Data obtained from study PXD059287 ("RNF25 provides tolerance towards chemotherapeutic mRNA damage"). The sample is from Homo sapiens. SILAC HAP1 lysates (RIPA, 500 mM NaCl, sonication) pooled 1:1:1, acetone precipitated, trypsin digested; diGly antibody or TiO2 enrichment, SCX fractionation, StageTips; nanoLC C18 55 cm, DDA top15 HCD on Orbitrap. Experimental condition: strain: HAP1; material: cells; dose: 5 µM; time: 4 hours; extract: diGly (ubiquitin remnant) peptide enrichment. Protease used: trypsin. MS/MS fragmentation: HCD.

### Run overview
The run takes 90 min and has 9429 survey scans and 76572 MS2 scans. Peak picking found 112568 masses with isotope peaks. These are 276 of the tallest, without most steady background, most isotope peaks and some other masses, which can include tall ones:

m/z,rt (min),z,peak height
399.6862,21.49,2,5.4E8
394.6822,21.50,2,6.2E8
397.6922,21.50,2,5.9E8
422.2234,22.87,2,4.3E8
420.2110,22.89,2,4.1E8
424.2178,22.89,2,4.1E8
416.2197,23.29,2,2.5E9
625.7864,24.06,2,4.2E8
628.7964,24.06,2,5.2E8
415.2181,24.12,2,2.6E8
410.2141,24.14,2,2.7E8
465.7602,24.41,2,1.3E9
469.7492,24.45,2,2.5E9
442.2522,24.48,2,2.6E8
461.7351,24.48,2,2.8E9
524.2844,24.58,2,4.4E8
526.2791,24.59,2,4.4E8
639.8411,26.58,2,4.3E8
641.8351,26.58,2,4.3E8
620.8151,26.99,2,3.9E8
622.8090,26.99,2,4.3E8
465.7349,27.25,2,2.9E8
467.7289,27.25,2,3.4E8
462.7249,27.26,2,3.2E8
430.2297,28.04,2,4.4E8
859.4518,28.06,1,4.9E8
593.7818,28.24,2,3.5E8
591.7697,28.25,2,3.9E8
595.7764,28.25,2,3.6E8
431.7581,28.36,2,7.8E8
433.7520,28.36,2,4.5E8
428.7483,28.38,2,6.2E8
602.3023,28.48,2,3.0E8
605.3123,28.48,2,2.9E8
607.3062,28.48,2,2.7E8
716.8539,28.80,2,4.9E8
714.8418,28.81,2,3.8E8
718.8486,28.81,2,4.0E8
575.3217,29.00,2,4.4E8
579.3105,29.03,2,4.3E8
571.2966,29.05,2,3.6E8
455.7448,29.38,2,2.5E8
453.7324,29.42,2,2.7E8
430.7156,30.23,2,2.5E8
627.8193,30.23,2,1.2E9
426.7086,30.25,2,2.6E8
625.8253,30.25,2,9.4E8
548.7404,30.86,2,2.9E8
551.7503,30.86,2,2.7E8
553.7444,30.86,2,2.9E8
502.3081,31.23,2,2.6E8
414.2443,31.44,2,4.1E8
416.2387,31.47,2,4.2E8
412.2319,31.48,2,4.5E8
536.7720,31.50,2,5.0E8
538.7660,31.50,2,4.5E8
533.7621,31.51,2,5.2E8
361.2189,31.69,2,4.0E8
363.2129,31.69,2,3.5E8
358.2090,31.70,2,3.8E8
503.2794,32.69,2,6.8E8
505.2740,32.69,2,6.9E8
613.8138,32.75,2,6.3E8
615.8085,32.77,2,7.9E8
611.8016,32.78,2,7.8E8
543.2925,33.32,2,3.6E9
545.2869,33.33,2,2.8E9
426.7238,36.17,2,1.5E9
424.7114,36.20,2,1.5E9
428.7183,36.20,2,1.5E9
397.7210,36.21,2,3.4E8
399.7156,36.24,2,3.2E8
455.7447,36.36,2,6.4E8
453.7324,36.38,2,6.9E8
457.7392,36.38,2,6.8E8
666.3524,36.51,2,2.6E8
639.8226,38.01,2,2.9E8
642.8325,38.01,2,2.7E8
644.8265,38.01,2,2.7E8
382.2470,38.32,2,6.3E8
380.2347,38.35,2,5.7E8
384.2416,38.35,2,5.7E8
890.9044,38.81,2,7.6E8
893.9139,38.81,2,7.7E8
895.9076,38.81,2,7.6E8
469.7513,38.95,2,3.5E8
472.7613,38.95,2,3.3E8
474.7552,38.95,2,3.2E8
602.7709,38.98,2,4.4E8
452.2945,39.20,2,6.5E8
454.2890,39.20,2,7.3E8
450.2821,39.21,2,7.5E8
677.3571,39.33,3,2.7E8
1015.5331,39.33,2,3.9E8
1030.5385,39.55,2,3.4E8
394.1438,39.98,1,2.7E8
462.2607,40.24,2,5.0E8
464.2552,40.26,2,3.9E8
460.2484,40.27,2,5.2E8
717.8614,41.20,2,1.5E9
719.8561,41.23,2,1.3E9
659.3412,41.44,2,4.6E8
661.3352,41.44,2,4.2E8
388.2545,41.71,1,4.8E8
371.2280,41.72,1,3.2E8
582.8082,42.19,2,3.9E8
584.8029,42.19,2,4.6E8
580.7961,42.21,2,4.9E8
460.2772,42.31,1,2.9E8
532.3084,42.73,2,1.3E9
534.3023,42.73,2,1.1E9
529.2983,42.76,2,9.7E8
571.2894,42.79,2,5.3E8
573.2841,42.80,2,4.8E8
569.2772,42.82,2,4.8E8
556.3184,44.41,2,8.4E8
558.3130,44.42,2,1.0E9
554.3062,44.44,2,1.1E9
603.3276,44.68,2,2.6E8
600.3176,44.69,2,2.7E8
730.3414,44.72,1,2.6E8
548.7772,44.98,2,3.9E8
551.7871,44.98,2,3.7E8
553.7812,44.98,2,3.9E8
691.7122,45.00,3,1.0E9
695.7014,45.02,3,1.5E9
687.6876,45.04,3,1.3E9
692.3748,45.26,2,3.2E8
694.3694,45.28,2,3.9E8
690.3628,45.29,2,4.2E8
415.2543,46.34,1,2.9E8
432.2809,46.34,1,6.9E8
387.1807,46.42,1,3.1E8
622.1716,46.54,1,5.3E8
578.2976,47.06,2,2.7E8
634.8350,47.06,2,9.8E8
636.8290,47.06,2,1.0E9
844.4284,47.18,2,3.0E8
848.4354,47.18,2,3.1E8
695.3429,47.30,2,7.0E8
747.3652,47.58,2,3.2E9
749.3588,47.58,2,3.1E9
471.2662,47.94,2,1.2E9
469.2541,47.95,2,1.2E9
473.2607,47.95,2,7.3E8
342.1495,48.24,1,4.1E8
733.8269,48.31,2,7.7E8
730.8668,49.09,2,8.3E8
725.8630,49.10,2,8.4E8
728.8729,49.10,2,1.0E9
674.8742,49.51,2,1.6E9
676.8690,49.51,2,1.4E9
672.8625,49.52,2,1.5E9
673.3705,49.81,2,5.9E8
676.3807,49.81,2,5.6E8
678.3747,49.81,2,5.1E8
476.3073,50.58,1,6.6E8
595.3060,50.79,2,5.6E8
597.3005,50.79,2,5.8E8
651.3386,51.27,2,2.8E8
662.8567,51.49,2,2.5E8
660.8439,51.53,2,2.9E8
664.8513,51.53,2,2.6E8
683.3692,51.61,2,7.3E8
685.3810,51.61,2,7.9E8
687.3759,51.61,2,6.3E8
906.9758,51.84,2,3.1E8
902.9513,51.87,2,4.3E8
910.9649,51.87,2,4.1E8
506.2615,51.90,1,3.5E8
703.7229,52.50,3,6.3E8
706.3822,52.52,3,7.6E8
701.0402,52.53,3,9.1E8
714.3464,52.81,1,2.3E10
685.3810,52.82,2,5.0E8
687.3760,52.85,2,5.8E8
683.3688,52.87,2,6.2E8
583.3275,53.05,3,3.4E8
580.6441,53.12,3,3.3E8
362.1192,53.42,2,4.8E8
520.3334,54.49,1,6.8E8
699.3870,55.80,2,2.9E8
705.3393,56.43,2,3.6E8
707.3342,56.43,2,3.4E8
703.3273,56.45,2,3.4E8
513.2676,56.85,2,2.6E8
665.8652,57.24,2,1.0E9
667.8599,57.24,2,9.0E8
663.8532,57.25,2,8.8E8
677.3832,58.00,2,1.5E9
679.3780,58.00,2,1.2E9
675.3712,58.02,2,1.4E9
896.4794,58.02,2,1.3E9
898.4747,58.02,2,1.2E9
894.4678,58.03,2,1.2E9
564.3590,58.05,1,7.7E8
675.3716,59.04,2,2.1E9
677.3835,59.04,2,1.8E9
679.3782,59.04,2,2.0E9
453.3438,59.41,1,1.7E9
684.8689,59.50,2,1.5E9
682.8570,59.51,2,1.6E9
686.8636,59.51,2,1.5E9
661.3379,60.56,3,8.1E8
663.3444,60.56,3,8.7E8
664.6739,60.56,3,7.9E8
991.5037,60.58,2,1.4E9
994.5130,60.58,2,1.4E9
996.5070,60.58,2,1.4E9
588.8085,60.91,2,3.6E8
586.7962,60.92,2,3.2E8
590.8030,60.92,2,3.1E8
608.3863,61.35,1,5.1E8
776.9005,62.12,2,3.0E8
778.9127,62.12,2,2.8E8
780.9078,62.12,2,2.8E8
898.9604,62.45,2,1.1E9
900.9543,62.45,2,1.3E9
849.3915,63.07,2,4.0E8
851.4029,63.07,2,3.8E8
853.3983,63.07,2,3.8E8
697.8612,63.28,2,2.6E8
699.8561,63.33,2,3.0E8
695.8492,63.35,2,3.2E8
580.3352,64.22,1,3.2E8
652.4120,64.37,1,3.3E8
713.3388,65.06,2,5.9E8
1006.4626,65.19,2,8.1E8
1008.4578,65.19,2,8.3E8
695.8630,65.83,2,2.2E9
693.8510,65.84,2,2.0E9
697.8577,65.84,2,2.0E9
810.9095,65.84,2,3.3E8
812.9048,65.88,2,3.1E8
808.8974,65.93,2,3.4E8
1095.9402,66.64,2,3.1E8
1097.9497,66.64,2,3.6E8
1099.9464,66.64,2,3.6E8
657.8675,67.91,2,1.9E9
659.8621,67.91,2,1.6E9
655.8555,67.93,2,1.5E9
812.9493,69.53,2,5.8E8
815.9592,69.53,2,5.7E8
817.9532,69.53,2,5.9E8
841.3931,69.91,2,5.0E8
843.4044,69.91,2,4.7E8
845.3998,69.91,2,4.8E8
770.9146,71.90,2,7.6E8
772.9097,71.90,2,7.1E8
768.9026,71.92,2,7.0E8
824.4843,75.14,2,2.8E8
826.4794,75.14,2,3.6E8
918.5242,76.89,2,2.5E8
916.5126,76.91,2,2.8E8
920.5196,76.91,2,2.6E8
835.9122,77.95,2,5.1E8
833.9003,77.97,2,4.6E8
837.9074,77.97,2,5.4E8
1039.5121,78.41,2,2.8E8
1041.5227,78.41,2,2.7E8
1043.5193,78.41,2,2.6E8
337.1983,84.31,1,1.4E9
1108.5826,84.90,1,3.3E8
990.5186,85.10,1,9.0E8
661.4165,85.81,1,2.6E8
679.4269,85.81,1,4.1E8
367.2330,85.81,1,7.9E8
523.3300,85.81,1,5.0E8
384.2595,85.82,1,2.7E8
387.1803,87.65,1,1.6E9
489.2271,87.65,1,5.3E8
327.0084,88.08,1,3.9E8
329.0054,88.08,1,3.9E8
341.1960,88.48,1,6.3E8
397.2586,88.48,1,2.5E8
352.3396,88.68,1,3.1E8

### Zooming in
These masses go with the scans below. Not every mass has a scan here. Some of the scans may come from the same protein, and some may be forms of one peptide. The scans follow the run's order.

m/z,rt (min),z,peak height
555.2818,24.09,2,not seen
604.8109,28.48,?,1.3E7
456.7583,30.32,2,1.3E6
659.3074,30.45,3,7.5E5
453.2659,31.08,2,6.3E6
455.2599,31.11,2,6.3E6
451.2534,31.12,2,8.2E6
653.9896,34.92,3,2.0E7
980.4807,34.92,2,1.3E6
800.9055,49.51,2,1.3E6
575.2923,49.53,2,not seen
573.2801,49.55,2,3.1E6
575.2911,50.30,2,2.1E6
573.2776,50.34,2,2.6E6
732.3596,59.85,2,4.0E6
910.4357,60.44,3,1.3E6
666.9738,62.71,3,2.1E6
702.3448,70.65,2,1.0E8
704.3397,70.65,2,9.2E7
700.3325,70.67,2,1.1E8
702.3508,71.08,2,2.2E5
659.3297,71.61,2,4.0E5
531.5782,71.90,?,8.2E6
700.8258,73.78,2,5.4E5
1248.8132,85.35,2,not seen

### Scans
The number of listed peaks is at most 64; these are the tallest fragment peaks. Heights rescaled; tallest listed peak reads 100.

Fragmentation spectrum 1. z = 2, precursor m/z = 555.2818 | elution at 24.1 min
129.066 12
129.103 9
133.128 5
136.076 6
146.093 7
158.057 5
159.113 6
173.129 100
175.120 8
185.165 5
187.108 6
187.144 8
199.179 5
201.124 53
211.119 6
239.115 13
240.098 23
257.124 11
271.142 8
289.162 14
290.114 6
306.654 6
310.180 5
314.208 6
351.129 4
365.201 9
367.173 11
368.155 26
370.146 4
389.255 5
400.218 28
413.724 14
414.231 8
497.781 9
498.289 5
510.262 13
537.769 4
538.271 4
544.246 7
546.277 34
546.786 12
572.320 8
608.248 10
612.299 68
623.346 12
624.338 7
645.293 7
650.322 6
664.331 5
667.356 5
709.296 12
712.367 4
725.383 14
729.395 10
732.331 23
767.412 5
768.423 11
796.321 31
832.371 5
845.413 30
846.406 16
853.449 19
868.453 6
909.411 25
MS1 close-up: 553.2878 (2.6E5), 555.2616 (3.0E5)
Shortlist:
* QQQLPDGTGR[+10.0083] (confidence 75%)
Source protein: Spectrin beta chain, non-erythrocytic 2 (SPTBN2, O15020), if the peptide is right
Ion assignments:
b2-H2O: 239.115
b2-NH3: 240.098
b2: 257.124
y6++: 306.654
b3-H2O: 367.173
b3-NH3: 368.155
y4: 400.218
prec-H2O++: 546.277
y6: 612.299
y7: 725.383
y8: 853.449

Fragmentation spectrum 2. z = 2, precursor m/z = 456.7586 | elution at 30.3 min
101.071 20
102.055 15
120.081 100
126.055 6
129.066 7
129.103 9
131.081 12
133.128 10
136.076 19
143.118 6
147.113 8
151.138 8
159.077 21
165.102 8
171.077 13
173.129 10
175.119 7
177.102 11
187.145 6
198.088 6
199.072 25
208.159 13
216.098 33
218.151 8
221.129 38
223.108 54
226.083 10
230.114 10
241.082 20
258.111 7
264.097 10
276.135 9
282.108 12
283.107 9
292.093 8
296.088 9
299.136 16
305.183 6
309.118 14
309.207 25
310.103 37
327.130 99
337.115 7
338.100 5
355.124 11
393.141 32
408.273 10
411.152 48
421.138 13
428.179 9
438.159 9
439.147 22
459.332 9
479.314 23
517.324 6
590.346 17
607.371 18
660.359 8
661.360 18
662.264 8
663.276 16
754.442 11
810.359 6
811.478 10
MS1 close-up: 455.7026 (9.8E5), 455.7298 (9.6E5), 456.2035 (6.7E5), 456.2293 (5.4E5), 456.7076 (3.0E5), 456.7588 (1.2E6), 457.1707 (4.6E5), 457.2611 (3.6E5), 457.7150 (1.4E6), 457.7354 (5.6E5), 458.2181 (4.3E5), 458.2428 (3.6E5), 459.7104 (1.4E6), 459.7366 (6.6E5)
Shortlist:
* TGFQAVTGK[+4.0251] (confidence 99%)
Source protein: Eukaryotic translation initiation factor 2 subunit 2 (EIF2S2, P20042)
Ion assignments:
imm. Q: 101.071
imm. F: 120.081
a2: 131.081
y1-H2O: 133.128
y1: 151.138
b2: 159.077
y2: 208.159
y3: 309.207
y4: 408.273
y5: 479.314
y6-NH3: 590.346
y6: 607.371
y7: 754.442

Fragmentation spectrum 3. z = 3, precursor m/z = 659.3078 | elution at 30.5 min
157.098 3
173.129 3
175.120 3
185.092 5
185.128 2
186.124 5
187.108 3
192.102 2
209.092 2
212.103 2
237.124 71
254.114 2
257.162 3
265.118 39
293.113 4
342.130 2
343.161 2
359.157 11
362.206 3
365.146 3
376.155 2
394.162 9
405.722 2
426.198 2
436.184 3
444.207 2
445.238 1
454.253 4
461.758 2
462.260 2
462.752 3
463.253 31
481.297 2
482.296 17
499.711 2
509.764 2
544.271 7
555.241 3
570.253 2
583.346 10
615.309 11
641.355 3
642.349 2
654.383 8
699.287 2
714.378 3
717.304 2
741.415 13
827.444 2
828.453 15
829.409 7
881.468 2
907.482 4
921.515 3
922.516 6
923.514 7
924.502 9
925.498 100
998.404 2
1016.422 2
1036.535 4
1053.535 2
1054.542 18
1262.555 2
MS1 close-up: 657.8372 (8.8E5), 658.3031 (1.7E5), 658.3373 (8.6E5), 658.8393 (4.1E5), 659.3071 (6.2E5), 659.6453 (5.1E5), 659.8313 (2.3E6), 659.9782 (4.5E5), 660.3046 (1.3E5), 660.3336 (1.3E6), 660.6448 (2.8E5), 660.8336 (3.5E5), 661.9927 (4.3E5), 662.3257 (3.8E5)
Shortlist:
* ESK[+114.0429]EEETSIDVAGKPNE (confidence 90%)
Source protein: Monocarboxylate transporter 1 (SLC16A1, P53985)
Ion assignments:
y3-NH3: 342.130
y3: 359.157
y5: 544.271
b4-H2O: 570.253
y6: 615.309
b5-H2O: 699.287
y7: 714.378
b5: 717.304
y8: 829.409
b8-H2O: 1016.422
b10: 1262.555

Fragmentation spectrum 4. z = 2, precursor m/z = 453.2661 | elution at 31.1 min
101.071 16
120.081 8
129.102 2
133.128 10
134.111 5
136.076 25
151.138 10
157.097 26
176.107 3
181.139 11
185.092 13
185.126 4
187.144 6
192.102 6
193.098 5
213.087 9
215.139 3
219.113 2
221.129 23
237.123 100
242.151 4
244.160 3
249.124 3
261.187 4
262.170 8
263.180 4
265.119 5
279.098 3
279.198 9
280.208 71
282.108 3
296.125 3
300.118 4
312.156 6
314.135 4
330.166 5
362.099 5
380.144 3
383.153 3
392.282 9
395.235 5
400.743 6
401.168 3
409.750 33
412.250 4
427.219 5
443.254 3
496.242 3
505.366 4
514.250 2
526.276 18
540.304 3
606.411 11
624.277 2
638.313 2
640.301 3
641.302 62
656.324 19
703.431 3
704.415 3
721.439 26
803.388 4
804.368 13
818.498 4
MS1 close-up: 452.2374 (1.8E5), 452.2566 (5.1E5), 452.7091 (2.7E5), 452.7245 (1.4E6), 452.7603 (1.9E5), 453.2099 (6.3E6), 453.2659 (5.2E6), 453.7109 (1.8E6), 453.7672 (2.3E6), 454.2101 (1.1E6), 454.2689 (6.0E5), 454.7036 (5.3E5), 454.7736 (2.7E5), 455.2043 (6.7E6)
Shortlist:
* SPDTILQK[+4.0251] (confidence 99%)
Source protein: Eukaryotic translation initiation factor 2 subunit 2 (EIF2S2, P20042)
Ion assignments:
imm. Q: 101.071
y1-H2O: 133.128
y1-NH3: 134.111
y1: 151.138
a2: 157.097
b2: 185.092
y2-H2O: 261.187
y2-NH3: 262.170
y2: 279.198
b3-H2O: 282.108
int. PDT-H2O: 296.125
b3: 300.118
int. DTI-H2O: 312.156
int. PDT: 314.135
int. DTI: 330.166
b4-H2O: 383.153
y3: 392.282
y7-H2O++: 400.743
b4: 401.168
y7++: 409.750
int. PDTI: 427.219
int. DTIL: 443.254
b5-H2O: 496.242
y4: 505.366
b5: 514.250
int. PDTIL: 540.304
y5: 606.411
y6-H2O: 703.431
y6-NH3: 704.415
y6: 721.439
y7: 818.498

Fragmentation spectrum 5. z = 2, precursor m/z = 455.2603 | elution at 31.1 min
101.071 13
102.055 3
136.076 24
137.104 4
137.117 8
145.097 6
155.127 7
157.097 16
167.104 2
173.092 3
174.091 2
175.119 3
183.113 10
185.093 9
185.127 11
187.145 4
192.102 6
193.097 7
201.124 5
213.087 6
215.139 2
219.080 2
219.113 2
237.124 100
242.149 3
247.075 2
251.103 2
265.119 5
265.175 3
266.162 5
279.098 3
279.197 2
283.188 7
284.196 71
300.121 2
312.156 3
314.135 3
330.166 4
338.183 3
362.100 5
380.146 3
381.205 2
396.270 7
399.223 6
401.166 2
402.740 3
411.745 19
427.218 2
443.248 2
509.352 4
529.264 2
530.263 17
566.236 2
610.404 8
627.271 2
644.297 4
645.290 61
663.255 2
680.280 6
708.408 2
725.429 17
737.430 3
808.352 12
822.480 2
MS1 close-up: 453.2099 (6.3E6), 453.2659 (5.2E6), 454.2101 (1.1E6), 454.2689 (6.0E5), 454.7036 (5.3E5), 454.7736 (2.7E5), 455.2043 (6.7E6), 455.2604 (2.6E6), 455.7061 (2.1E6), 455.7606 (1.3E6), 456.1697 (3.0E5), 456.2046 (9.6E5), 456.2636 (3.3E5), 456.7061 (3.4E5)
Compared with scan 4, this peptide measures about 3.99 Da heavier. Shared peaks include scan 4's b2, b3 and b4. Shifted by that mass: scan 4's y1 to 155.127, y2 to 283.188, y3 to 396.270, y4 to 509.352, y5 to 610.404.
Shortlist:
* SPDTILQK[+8.0142] (confidence 99%)
Source protein: Eukaryotic translation initiation factor 2 subunit 2 (EIF2S2, P20042)
Ion assignments:
imm. Q: 101.071
y1-H2O: 137.117
y1: 155.127
a2: 157.097
b2: 185.093
y2-H2O: 265.175
y2-NH3: 266.162
y2: 283.188
b3: 300.121
y3: 396.270
b4: 401.166
y7-H2O++: 402.740
y7++: 411.745
y4: 509.352
y5: 610.404
y6-NH3: 708.408
y6: 725.429
y7: 822.480

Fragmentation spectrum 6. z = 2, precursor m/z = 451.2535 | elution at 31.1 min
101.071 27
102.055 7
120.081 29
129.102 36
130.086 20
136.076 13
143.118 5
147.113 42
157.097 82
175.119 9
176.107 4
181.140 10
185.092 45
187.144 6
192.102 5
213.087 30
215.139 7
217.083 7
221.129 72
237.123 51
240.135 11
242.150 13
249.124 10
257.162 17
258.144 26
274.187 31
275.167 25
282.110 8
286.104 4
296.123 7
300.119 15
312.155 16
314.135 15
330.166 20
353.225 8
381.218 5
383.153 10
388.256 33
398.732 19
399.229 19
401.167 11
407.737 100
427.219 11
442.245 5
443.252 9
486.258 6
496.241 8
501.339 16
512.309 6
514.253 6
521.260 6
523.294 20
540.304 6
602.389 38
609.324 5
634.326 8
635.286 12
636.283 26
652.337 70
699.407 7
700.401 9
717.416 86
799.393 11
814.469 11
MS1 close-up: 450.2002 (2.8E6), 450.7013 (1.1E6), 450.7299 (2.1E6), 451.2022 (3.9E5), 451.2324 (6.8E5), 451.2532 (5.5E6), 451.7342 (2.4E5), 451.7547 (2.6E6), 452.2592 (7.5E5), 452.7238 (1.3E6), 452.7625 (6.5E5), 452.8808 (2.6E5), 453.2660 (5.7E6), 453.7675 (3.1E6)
Relative to scan 4, the neutral mass is about 4.03 Da lighter. Recurring here: that scan's b2, b3, b4 and b5. Moved by the same mass: that scan's y1 to 147.113, y3 to 388.256, y4 to 501.339, y5 to 602.389, y6 to 717.416.
Shortlist:
* SPDTILQK (confidence 99%)
Source protein: Eukaryotic translation initiation factor 2 subunit 2 (EIF2S2, P20042)
Ion assignments:
imm. Q: 101.071
y1-H2O: 129.102
y1-NH3: 130.086
y1: 147.113
a2: 157.097
b2: 185.092
int. TI-CO: 187.144
int. PD: 213.087
int. TI: 215.139
int. DT: 217.083
int. LQ: 242.150
y2-H2O: 257.162
y2-NH3: 258.144
b3-H2O: 282.110
int. PDT-H2O: 296.123
b3: 300.119
int. DTI-H2O: 312.155
int. PDT: 314.135
int. DTI: 330.166
b4-H2O: 383.153
y3: 388.256
y7-H2O++: 398.732
b4: 401.167
y7++: 407.737
int. PDTI: 427.219
prec-H2O++: 442.245
int. DTIL: 443.252
a5: 486.258
b5-H2O: 496.241
y4: 501.339
b5: 514.253
int. PDTIL: 540.304
y5: 602.389
b6-H2O: 609.324
y6-H2O: 699.407
y6: 717.416
y7: 814.469

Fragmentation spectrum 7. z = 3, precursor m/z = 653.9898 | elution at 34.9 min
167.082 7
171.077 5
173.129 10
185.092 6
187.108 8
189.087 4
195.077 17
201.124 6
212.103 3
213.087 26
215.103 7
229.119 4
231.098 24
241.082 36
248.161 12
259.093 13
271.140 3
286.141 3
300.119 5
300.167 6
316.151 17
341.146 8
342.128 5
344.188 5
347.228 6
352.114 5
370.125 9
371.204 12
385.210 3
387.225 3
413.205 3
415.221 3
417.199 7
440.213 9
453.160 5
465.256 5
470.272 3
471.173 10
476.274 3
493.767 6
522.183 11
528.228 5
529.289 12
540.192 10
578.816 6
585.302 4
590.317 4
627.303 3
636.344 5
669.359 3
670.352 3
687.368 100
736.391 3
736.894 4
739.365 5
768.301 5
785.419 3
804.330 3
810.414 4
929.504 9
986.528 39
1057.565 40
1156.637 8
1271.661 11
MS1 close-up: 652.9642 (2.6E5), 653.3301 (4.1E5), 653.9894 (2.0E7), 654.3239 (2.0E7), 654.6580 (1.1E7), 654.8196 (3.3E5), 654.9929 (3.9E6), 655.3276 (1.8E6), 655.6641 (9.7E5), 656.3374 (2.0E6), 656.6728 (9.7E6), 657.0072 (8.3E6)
Shortlist:
* EEETSIDVAGK[+114.0429]PNEVTK (confidence 99%)
Source protein: Monocarboxylate transporter 1 (SLC16A1, P53985)
Ion assignments:
int. TS-H2O: 171.077
int. SI-CO: 173.129
int. DV-CO: 187.108
int. TS: 189.087
int. SI: 201.124
int. PN: 212.103
int. DV: 215.103
int. ID: 229.119
a2: 231.098
b2-H2O: 241.082
y2: 248.161
b2: 259.093
int. DVA: 286.141
int. GK[+114.0429]: 300.167
int. SID: 316.151
int. PNE: 341.146
y6++: 344.188
y3: 347.228
b3-H2O: 370.125
int. AGK[+114.0429]: 371.204
int. SIDV: 415.221
int. TSID: 417.199
int. PNEV: 440.213
y7++: 465.256
int. VAGK[+114.0429]: 470.272
b4-H2O: 471.173
y4: 476.274
y8++: 493.767
y9++: 529.289
y10++: 578.816
y5: 590.317
y11++: 636.344
y6-H2O: 669.359
y6-NH3: 670.352
y6: 687.368
y13++: 736.391
y13++ isotope: 736.894
b7: 804.330
y7: 929.504
y8: 986.528
y9: 1057.565
y10: 1156.637
y11: 1271.661

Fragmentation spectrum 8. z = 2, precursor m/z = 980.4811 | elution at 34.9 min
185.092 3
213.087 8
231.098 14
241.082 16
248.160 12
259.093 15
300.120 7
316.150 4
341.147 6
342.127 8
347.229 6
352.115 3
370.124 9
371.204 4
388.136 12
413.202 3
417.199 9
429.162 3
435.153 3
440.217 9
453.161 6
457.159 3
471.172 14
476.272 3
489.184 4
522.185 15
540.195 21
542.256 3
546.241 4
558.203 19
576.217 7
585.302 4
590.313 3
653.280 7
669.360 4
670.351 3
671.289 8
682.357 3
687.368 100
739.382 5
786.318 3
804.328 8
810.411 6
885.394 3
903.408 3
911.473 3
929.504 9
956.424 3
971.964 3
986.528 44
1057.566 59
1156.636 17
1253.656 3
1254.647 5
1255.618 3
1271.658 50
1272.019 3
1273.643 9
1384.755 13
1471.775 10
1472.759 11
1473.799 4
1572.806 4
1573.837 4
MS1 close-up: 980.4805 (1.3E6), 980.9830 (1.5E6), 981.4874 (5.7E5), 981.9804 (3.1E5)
Same neutral mass as scan 7, in a different charge state and at about the same time. Recurring here: scan 7's y4, y5, y6, y7, y8, y9, y10 and y11.
Shortlist:
* EEETSIDVAGK[+114.0429]PNEVTK (confidence 99%)
Source protein: Monocarboxylate transporter 1 (SLC16A1, P53985)
Ion assignments:
a2: 231.098
b2-H2O: 241.082
y2: 248.160
b2: 259.093
int. SID: 316.150
int. PNE: 341.147
y3: 347.229
b3-H2O: 370.124
int. AGK[+114.0429]: 371.204
b3: 388.136
int. TSID: 417.199
int. PNEV: 440.217
b4-H2O: 471.172
y4: 476.272
b4: 489.184
b5-H2O: 558.203
b5: 576.217
y5: 590.313
y6-H2O: 669.360
b6-H2O: 671.289
y6: 687.368
b7-H2O: 786.318
b7: 804.328
b8-H2O: 885.394
y7: 929.504
b9-H2O: 956.424
prec-NH3++: 971.964
y8: 986.528
y9: 1057.566
y10: 1156.636
y11-H2O: 1253.656
y11-NH3: 1254.647
y11: 1271.658
y12: 1384.755
y13: 1471.775

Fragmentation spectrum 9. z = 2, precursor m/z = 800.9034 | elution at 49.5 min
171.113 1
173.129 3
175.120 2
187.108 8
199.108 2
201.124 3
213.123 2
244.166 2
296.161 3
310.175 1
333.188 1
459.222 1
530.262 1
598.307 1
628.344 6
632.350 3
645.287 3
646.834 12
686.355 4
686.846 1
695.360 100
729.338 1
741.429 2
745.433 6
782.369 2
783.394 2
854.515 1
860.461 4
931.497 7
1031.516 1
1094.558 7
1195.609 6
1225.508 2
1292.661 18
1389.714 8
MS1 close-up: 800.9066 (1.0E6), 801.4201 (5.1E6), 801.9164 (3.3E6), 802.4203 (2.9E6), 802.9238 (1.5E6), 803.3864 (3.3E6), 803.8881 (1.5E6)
Shortlist:
* TDNNSNTLLPLQDR (confidence 90%)
Source protein: Isoform 4 of Cytoplasmic polyadenylation element-binding protein 2 (CPEB2, Q7Z5Q1-5)
Ion assignments:
y1: 175.120
y5: 628.344
y6: 741.429
y7: 854.515

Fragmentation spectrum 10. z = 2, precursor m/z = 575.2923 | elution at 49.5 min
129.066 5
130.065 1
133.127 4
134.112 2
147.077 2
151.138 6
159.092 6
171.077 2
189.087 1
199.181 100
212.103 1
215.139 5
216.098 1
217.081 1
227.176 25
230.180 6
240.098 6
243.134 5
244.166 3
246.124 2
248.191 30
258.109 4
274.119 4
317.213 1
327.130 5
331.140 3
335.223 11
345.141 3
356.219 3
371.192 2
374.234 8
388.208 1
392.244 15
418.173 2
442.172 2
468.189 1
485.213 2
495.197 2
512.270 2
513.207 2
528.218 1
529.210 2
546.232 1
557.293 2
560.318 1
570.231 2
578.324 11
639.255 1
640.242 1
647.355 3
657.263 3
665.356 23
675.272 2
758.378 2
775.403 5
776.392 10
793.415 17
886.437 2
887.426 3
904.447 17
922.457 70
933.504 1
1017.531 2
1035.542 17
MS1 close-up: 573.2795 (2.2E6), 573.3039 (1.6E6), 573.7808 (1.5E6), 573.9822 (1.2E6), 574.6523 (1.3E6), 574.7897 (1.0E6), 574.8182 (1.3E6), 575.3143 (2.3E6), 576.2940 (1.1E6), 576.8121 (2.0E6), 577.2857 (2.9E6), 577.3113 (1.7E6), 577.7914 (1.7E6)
Shortlist: no confident match

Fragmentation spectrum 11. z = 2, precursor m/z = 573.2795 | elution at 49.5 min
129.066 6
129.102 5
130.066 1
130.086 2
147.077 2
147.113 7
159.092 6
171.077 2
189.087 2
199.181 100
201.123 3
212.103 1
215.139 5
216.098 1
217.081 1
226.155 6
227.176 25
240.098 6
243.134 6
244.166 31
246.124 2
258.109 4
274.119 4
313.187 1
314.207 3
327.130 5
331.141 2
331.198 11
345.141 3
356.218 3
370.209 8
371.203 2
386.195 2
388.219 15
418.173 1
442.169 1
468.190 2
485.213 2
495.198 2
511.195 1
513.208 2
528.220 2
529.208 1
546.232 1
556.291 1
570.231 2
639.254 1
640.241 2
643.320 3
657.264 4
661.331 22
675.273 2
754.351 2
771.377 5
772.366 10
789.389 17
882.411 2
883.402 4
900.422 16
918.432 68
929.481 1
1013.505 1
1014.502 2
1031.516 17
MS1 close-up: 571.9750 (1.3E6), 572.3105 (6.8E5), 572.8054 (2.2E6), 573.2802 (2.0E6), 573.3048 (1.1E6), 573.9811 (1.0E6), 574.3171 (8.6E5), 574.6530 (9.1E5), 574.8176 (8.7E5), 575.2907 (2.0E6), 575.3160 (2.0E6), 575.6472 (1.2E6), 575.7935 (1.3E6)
Shortlist:
* TDDNC[+125.0477]IVLK (confidence 90%)
Source protein: Armadillo repeat-containing protein 8 (ARMC8, Q8IUR7)
Ion assignments:
y1-H2O: 129.102
y1-NH3: 130.086
y1: 147.113
a2: 189.087
b2: 217.081
y7: 929.481

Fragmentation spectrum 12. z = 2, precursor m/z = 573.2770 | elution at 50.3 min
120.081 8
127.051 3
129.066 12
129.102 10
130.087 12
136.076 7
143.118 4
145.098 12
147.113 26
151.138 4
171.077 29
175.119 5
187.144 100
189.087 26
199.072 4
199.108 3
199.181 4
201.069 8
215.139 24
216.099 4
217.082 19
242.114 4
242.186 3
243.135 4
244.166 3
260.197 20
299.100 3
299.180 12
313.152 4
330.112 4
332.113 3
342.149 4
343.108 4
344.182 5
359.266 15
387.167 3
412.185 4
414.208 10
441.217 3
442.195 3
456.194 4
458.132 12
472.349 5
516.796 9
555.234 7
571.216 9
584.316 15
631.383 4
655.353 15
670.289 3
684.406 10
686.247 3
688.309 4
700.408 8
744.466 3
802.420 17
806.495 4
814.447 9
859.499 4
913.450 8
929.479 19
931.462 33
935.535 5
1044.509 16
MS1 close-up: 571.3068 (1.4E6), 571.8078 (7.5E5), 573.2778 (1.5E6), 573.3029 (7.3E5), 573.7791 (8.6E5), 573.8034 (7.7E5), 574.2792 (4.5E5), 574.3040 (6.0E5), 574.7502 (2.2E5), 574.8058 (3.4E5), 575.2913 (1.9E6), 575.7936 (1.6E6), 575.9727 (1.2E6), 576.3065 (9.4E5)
The same precursor as scan 11. The peaks in common include that scan's b2, y1 and y7.
Shortlist:
* TDDNC[+125.0477]IVLK (confidence 90%)
Source protein: Armadillo repeat-containing protein 8 (ARMC8, Q8IUR7)
Ion assignments:
y1-H2O: 129.102
y1-NH3: 130.087
y1: 147.113
a2: 189.087
b2-H2O: 199.072
b2: 217.082
y2-H2O: 242.186
y2: 260.197
b3: 332.113
y3: 359.266
int. C[+125.0477]IV: 441.217
int. NC[+125.0477]I: 456.194
int. DNC[+125.0477]: 458.132
y4: 472.349
int. DNC[+125.0477]I: 571.216
y5: 700.408
y6: 814.447
y7: 929.479
y8: 1044.509

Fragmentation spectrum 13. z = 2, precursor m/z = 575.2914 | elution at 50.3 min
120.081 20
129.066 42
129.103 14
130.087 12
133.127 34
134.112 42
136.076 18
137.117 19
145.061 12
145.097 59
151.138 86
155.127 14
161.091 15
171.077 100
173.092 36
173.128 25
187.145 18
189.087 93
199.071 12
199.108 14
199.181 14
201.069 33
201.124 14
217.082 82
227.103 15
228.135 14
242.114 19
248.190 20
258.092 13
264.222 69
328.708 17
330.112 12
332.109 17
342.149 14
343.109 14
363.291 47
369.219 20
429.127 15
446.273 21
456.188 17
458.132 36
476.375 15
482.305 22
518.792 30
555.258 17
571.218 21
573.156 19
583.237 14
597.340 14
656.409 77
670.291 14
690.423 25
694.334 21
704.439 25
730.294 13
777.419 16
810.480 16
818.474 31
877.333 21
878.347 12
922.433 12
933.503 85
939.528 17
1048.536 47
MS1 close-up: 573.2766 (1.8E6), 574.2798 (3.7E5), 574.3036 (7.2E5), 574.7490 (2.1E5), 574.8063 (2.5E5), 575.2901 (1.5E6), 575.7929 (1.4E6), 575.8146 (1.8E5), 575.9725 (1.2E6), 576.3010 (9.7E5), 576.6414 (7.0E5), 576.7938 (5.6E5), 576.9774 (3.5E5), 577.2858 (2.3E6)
Against scan 11, the neutral mass is about 4.02 Da heavier. The peaks in common include that scan's b2. Shifted by that mass: that scan's y1 to 151.138, y7 to 933.503.
Shortlist:
* TDDNC[+125.0477]IVLK[+4.0251] (confidence 90%)
Source protein: Armadillo repeat-containing protein 8 (ARMC8, Q8IUR7)
Ion assignments:
y1-H2O: 133.127
y1-NH3: 134.112
y1: 151.138
a2: 189.087
b2-H2O: 199.071
b2: 217.082
y2: 264.222
b3: 332.109
y3: 363.291
b4-NH3: 429.127
int. DNC[+125.0477]: 458.132
y4: 476.375
int. NC[+125.0477]IV: 555.258
int. DNC[+125.0477]I: 571.218
y6: 818.474
y7: 933.503
y8: 1048.536

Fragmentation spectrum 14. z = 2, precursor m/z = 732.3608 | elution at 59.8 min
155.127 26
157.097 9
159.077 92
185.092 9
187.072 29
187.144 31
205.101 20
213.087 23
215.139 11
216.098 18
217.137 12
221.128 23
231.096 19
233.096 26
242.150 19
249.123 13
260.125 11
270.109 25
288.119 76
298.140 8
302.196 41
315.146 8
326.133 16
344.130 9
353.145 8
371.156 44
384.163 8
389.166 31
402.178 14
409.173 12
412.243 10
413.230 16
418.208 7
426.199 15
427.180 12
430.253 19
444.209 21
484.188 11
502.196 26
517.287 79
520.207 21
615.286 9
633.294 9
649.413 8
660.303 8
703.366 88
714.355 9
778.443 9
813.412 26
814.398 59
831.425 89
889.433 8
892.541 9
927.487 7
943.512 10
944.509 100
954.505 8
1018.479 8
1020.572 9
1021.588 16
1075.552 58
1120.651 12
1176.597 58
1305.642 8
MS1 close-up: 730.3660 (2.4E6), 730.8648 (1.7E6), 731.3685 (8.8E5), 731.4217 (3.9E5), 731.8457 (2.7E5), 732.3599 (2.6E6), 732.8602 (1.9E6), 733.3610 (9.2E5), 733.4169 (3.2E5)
Shortlist:
* TGETMIQWSQFK[+8.0142] (confidence 99%)
Source protein: Serine/threonine-protein phosphatase 4 regulatory subunit 2 (PPP4R2, Q9NY27)
Ion assignments:
y1: 155.127
b2: 159.077
int. GE: 187.072
int. TM-CO: 205.101
int. ET-H2O: 213.087
int. SQ: 216.098
int. ET: 231.096
int. TM: 233.096
int. IQ: 242.150
a3: 260.125
b3-H2O: 270.109
b3: 288.119
y2: 302.196
int. QW: 315.146
b4-H2O: 371.156
b4: 389.166
int. QWS: 402.178
y3-H2O: 412.243
y3-NH3: 413.230
y3: 430.253
b5-H2O: 502.196
y4: 517.287
b5: 520.207
b6-H2O: 615.286
b6: 633.294
y5: 703.366
y6-H2O: 813.412
y6-NH3: 814.398
y6: 831.425
y7-NH3: 927.487
y7: 944.509
y8: 1075.552
y9: 1176.597
y10: 1305.642

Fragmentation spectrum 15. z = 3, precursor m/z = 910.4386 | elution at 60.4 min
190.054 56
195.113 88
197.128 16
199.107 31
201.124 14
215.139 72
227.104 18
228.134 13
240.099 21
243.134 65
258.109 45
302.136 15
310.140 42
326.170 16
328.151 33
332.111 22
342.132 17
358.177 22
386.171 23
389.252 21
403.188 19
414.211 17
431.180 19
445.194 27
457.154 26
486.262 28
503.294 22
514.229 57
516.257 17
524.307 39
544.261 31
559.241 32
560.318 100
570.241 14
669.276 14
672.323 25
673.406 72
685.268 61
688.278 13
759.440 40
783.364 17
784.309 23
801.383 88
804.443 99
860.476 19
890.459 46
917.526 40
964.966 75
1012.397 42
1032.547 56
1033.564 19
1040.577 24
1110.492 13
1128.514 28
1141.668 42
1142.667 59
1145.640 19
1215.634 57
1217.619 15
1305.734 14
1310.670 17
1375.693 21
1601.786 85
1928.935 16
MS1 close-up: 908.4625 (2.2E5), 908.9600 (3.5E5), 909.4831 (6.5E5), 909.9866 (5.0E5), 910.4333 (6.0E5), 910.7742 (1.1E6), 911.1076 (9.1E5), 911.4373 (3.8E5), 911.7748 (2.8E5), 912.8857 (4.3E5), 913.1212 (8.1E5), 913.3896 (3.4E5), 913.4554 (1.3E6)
Shortlist:
* IESDVQEPTEPEDDLDIMLGNK[+114.0429]K (confidence 99%)
Source protein: Eukaryotic translation initiation factor 2 subunit 2 (EIF2S2, P20042)
Ion assignments:
int. PT: 199.107
a2: 215.139
int. EP: 227.104
int. VQ: 228.134
int. QE-H2O: 240.099
b2: 243.134
int. QE: 258.109
int. SDV: 302.136
int. EPT-H2O: 310.140
int. EPT: 328.151
int. ESD: 332.111
int. PED: 342.132
y2: 389.252
int. GNK[+114.0429]: 414.211
int. ESDV: 431.180
b4: 445.194
int. PEDD: 457.154
y3-NH3: 486.262
y3: 503.294
b5: 544.261
y4: 560.318
int. PEDDL: 570.241
int. PTEPED: 669.276
b6: 672.323
y5: 673.406
int. PEDDLD: 685.268
b7-H2O: 783.364
y6: 804.443
y7: 917.526
y16++: 964.966
y8: 1032.547
b10-H2O: 1110.492
b10: 1128.514
y9: 1145.640
y11: 1375.693
y13: 1601.786
y16: 1928.935

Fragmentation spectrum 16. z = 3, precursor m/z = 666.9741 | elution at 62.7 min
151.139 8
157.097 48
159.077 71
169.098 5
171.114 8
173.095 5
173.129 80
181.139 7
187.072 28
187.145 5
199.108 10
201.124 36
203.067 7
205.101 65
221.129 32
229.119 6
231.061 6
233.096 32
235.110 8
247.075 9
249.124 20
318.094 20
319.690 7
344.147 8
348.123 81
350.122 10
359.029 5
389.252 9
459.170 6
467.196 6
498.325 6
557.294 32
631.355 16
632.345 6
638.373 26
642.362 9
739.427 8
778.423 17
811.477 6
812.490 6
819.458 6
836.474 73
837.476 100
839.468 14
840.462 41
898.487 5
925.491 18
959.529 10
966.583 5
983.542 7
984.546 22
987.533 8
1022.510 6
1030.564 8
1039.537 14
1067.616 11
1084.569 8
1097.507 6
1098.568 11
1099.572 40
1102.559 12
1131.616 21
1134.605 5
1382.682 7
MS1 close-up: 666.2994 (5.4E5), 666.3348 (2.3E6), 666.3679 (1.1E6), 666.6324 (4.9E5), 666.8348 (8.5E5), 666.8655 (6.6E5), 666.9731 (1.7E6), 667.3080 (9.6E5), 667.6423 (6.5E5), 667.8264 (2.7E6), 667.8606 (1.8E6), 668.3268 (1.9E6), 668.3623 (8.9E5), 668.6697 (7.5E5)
Shortlist:
* DASDDLDDLNFFNQK[+114.0429]K (confidence 60%)
* DASDDLDDLNFFNQKK[+114.0429] (confidence 25%)
Source protein: Eukaryotic translation initiation factor 2 subunit 2 (EIF2S2, P20042)
Ion assignments, assuming the first:
a2: 159.077
b2: 187.072
y2: 389.252
y4: 631.355
y5: 778.423
y6: 925.491
y7-NH3: 1022.510
y7: 1039.537
y10: 1382.682

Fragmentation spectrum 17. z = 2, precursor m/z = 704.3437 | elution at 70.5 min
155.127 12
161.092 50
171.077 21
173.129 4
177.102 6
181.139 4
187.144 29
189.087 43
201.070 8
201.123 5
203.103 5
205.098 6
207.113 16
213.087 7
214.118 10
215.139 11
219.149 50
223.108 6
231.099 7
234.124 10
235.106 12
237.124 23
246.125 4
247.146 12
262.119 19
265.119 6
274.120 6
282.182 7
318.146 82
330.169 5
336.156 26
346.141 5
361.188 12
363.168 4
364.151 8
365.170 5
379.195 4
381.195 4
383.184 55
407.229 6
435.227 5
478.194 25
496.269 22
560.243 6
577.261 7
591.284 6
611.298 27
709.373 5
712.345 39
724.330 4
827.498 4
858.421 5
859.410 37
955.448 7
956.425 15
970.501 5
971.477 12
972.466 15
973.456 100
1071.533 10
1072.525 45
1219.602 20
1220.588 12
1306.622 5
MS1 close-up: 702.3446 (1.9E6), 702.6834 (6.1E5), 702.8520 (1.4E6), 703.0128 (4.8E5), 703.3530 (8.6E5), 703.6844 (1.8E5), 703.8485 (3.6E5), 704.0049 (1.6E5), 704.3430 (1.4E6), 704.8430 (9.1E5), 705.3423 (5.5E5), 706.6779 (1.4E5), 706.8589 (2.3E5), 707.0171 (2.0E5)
Shortlist:
* TSFVNFTDIC[+125.0477]K[+8.0142] (confidence 90%)
Source protein: Eukaryotic translation initiation factor 2 subunit 2 (EIF2S2, P20042)
Ion assignments:
y1: 155.127
a2: 161.092
b2-H2O: 171.077
b2: 189.087
int. SF-CO: 207.113
int. VN: 214.118
int. FV-CO: 219.149
int. NF-CO: 234.124
int. SF: 235.106
int. FV: 247.146
int. NF: 262.119
b3-H2O: 318.146
int. TDI: 330.169
b3: 336.156
int. FTD-H2O: 346.141
int. FVN: 361.188
int. NFT: 363.168
int. FTD: 364.151
y2: 383.184
a4: 407.229
b4: 435.227
int. NFTD: 478.194
y3: 496.269
y4: 611.298
y5: 712.345
y6: 859.410
y7-H2O: 955.448
y7-NH3: 956.425
y7: 973.456
y8: 1072.525
y9: 1219.602
y10: 1306.622

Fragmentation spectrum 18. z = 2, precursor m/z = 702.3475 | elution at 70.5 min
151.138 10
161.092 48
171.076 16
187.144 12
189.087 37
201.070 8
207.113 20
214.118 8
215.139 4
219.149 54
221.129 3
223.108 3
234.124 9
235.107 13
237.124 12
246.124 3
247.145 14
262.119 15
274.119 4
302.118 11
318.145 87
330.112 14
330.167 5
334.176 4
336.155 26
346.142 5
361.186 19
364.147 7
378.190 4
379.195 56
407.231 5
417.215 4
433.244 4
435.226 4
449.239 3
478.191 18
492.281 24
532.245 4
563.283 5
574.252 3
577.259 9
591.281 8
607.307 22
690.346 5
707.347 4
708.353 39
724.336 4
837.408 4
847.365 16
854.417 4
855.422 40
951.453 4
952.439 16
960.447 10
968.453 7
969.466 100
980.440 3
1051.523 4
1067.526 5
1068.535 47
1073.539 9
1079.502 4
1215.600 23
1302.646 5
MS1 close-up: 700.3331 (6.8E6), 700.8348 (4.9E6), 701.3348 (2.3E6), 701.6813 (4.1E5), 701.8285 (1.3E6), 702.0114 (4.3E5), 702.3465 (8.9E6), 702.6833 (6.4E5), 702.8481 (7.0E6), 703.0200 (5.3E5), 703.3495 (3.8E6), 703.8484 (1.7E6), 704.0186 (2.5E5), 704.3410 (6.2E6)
Against scan 17, the neutral mass is about 3.99 Da lighter. Shared peaks include scan 17's b2, b3 and b4. Shifted by that mass: that scan's y1 to 151.138, y2 to 379.195, y3 to 492.281, y4 to 607.307, y5 to 708.353.
Shortlist:
* TSFVNFTDIC[+125.0477]K[+4.0251] (confidence 90%)
Source protein: Eukaryotic translation initiation factor 2 subunit 2 (EIF2S2, P20042)
Ion assignments:
y1: 151.138
a2: 161.092
b2-H2O: 171.076
b2: 189.087
int. SF-CO: 207.113
int. VN: 214.118
int. FV-CO: 219.149
int. NF-CO: 234.124
int. SF: 235.107
int. FV: 247.145
int. NF: 262.119
b3-H2O: 318.145
int. TDI: 330.167
int. SFV: 334.176
b3: 336.155
y2-H2O: 361.186
y2: 379.195
a4: 407.231
b4-H2O: 417.215
b4: 435.226
int. NFTD: 478.191
y3: 492.281
b5-NH3: 532.245
y4: 607.307
y5-H2O: 690.346
y5: 708.353
y6-H2O: 837.408
y6: 855.422
y7-H2O: 951.453
y7-NH3: 952.439
y7: 969.466
y8: 1068.535
y9: 1215.600
y10: 1302.646

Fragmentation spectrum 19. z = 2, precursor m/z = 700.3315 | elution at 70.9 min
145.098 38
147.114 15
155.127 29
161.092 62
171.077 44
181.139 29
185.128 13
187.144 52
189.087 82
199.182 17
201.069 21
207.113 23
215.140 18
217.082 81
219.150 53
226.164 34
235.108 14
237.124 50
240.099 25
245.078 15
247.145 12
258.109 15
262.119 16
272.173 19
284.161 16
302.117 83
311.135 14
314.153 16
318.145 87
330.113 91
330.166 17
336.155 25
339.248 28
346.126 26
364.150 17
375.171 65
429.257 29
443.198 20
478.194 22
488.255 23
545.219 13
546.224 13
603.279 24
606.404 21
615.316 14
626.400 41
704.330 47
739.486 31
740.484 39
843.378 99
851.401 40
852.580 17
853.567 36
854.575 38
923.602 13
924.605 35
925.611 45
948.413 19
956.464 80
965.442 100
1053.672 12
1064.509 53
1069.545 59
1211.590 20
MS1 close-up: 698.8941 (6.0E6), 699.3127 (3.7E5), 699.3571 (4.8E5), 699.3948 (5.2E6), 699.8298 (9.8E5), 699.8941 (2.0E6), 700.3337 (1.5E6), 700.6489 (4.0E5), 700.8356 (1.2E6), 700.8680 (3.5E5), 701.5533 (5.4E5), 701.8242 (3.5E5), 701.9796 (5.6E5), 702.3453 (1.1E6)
Against scan 18, the neutral mass is about 4.03 Da lighter. Shared peaks include scan 18's b2 and b3. Shifted by that mass: scan 18's y2 to 375.171, y3 to 488.255, y4 to 603.279, y5 to 704.330, y6 to 851.401.
Shortlist:
* TSFVNFTDIC[+125.0477]K (confidence 90%)
Source protein: Eukaryotic translation initiation factor 2 subunit 2 (EIF2S2, P20042)
Ion assignments:
y1: 147.114
a2: 161.092
b2-H2O: 171.077
b2: 189.087
b3-H2O: 318.145
int. TDI: 330.166
b3: 336.155
int. FTD: 364.150
y2: 375.171
int. NFTD: 478.194
y3: 488.255
y4: 603.279
y5: 704.330
y6: 851.401
y7-NH3: 948.413
y7: 965.442
y8: 1064.509
y9: 1211.590

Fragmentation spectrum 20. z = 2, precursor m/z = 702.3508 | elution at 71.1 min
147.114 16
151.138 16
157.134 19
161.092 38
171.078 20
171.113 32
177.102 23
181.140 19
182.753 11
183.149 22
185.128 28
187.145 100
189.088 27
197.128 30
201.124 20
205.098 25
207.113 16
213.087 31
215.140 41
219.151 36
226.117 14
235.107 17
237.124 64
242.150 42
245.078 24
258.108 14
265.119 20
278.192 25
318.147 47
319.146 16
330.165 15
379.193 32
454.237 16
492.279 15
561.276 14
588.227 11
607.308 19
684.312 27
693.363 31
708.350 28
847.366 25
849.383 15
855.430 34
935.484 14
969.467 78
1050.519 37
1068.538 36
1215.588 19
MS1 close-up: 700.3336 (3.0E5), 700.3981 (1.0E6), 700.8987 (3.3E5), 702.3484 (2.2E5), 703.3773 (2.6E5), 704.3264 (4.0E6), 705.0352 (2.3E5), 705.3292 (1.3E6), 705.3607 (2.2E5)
The same precursor as scan 18. The peaks in common include scan 18's y2, y3, y4, y5, y6, y7, y8 and y9.
Shortlist:
* TSFVNFTDIC[+125.0477]K[+4.0251] (confidence 90%)
Source protein: Eukaryotic translation initiation factor 2 subunit 2 (EIF2S2, P20042)
Ion assignments:
y1: 151.138
a2: 161.092
b2-H2O: 171.078
b2: 189.088
b3-H2O: 318.147
int. TDI: 330.165
y2: 379.193
y3: 492.279
y4: 607.308
y5: 708.350
y6: 855.430
y7: 969.467
y8-H2O: 1050.519
y8: 1068.538
y9: 1215.588

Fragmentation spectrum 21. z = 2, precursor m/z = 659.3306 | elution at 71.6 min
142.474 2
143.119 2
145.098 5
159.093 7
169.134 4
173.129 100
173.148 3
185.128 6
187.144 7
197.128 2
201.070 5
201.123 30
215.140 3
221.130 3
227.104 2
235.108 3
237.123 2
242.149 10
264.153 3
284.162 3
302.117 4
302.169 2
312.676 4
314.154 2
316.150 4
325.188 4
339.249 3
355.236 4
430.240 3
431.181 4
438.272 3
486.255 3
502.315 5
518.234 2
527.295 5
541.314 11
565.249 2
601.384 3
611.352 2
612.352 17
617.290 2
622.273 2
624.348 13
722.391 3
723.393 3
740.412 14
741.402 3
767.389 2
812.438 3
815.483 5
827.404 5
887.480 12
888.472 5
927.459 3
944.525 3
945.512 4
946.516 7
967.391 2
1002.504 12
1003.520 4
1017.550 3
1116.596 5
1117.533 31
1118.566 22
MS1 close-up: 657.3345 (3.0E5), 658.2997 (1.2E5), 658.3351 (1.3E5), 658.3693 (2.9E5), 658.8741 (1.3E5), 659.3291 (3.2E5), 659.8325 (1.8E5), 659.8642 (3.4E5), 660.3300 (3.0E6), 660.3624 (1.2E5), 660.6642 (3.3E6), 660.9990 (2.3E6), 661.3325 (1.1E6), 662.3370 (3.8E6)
Shortlist:
* SLDDFQAWLGR[+10.0083] (confidence 99%)
Source protein: Spectrin beta chain, non-erythrocytic 2 (SPTBN2, O15020)
Ion assignments:
imm. W: 159.093
a2: 173.129
y1: 185.128
b2: 201.123
y2: 242.149
b3: 316.150
y3: 355.236
b4: 431.181
y4: 541.314
y5: 612.352
y6-NH3: 723.393
y6: 740.412
y7: 887.480
y8: 1002.504
y9: 1117.533

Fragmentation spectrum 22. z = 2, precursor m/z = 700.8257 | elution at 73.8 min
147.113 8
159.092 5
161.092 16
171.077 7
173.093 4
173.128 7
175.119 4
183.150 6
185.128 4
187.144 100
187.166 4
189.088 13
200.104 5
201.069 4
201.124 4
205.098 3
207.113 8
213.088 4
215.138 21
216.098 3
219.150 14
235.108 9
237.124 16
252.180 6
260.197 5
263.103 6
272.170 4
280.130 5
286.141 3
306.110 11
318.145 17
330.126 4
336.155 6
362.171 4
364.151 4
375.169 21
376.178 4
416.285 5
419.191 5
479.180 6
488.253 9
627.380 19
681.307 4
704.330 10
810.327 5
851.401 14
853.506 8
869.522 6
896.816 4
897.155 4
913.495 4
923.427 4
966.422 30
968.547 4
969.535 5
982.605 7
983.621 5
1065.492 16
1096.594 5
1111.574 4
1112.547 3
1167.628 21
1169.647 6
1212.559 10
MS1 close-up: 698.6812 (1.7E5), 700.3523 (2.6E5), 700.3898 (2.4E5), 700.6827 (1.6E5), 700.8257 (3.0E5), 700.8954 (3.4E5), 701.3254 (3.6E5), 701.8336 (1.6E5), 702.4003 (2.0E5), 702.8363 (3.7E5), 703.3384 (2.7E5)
Relative to scan 19, the neutral mass is about 0.99 Da heavier. Recurring here: that scan's b2, b3, y1, y2, y3, y5 and y6. Shifted by that mass: that scan's y7 to 966.422, y8 to 1065.492, y9 to 1212.559.
Shortlist:
* TSFVN[+0.9840]FTDIC[+125.0477]K (confidence 90%)
Source protein: Eukaryotic translation initiation factor 2 subunit 2 (EIF2S2, P20042)
Ion assignments:
y1: 147.113
a2: 161.092
b2-H2O: 171.077
b2: 189.088
b3-H2O: 318.145
b3: 336.155
int. FVN[+0.9840]: 362.171
int. N[+0.9840]FT: 364.151
y2: 375.169
int. N[+0.9840]FTD: 479.180
y3: 488.253
y5: 704.330
y6: 851.401
y7: 966.422
y8: 1065.492
y9: 1212.559

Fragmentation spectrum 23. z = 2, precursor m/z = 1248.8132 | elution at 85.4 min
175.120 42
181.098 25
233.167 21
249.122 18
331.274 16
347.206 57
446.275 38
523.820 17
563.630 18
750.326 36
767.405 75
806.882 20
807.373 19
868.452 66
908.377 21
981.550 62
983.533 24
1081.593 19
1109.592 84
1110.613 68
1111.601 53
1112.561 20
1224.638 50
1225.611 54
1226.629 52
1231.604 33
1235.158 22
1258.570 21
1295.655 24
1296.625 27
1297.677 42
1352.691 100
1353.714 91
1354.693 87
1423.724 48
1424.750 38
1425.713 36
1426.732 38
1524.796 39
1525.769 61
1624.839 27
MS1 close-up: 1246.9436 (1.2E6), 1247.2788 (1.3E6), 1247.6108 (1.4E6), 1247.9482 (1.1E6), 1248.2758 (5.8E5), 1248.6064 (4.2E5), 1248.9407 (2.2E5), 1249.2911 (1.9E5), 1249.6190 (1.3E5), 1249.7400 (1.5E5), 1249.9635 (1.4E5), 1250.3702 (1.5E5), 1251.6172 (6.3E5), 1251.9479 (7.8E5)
Shortlist: no reliable match

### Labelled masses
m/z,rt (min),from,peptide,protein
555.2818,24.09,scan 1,QQQLPDGTGR[+10.0083] (uncertain),"SPTBN2, if the peptide is right"
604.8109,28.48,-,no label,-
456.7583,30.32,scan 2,TGFQAVTGK[+4.0251],EIF2S2
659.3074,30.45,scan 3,ESK[+114.0429]EEETSIDVAGKPNE,SLC16A1
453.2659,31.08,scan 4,SPDTILQK[+4.0251],EIF2S2
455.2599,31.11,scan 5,SPDTILQK[+8.0142],EIF2S2
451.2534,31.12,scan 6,SPDTILQK,EIF2S2
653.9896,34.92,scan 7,EEETSIDVAGK[+114.0429]PNEVTK,SLC16A1
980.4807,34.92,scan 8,EEETSIDVAGK[+114.0429]PNEVTK,SLC16A1
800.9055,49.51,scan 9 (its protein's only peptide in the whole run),TDNNSNTLLPLQDR,CPEB2 (rests on one peptide)
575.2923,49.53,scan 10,no label,-
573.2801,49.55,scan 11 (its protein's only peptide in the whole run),TDDNC[+125.0477]IVLK,ARMC8 (rests on one peptide)
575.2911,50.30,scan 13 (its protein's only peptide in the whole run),TDDNC[+125.0477]IVLK[+4.0251],ARMC8 (rests on one peptide)
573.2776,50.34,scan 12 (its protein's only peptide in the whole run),TDDNC[+125.0477]IVLK,ARMC8 (rests on one peptide)
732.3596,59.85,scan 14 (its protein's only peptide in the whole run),TGETMIQWSQFK[+8.0142],PPP4R2 (rests on one peptide)
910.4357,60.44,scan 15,IESDVQEPTEPEDDLDIMLGNK[+114.0429]K,EIF2S2
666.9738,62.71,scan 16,DASDDLDDLNFFNQK[+114.0429]K (site uncertain),EIF2S2
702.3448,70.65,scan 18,TSFVNFTDIC[+125.0477]K[+4.0251],EIF2S2
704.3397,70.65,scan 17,TSFVNFTDIC[+125.0477]K[+8.0142],EIF2S2
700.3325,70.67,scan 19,TSFVNFTDIC[+125.0477]K,EIF2S2
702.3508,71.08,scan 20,TSFVNFTDIC[+125.0477]K[+4.0251],EIF2S2
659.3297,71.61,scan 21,SLDDFQAWLGR[+10.0083],SPTBN2
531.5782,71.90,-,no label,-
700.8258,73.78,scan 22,TSFVN[+0.9840]FTDIC[+125.0477]K,EIF2S2
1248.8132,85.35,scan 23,no label,-

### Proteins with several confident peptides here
- Scans 2, 4, 5, 6, 15, 16, 17, 18, 19, 20 and 22: 5 peptides of Eukaryotic translation initiation factor 2 subunit 2 (EIF2S2, P20042). These scans cover residues 65-80, 103-125, 217-227, 286-293 and 316-324 of its 333 residues.
- Scans 3, 7 and 8: 2 peptides of Monocarboxylate transporter 1 (SLC16A1, P53985). These scans cover residues 460-479 of its 500 residues.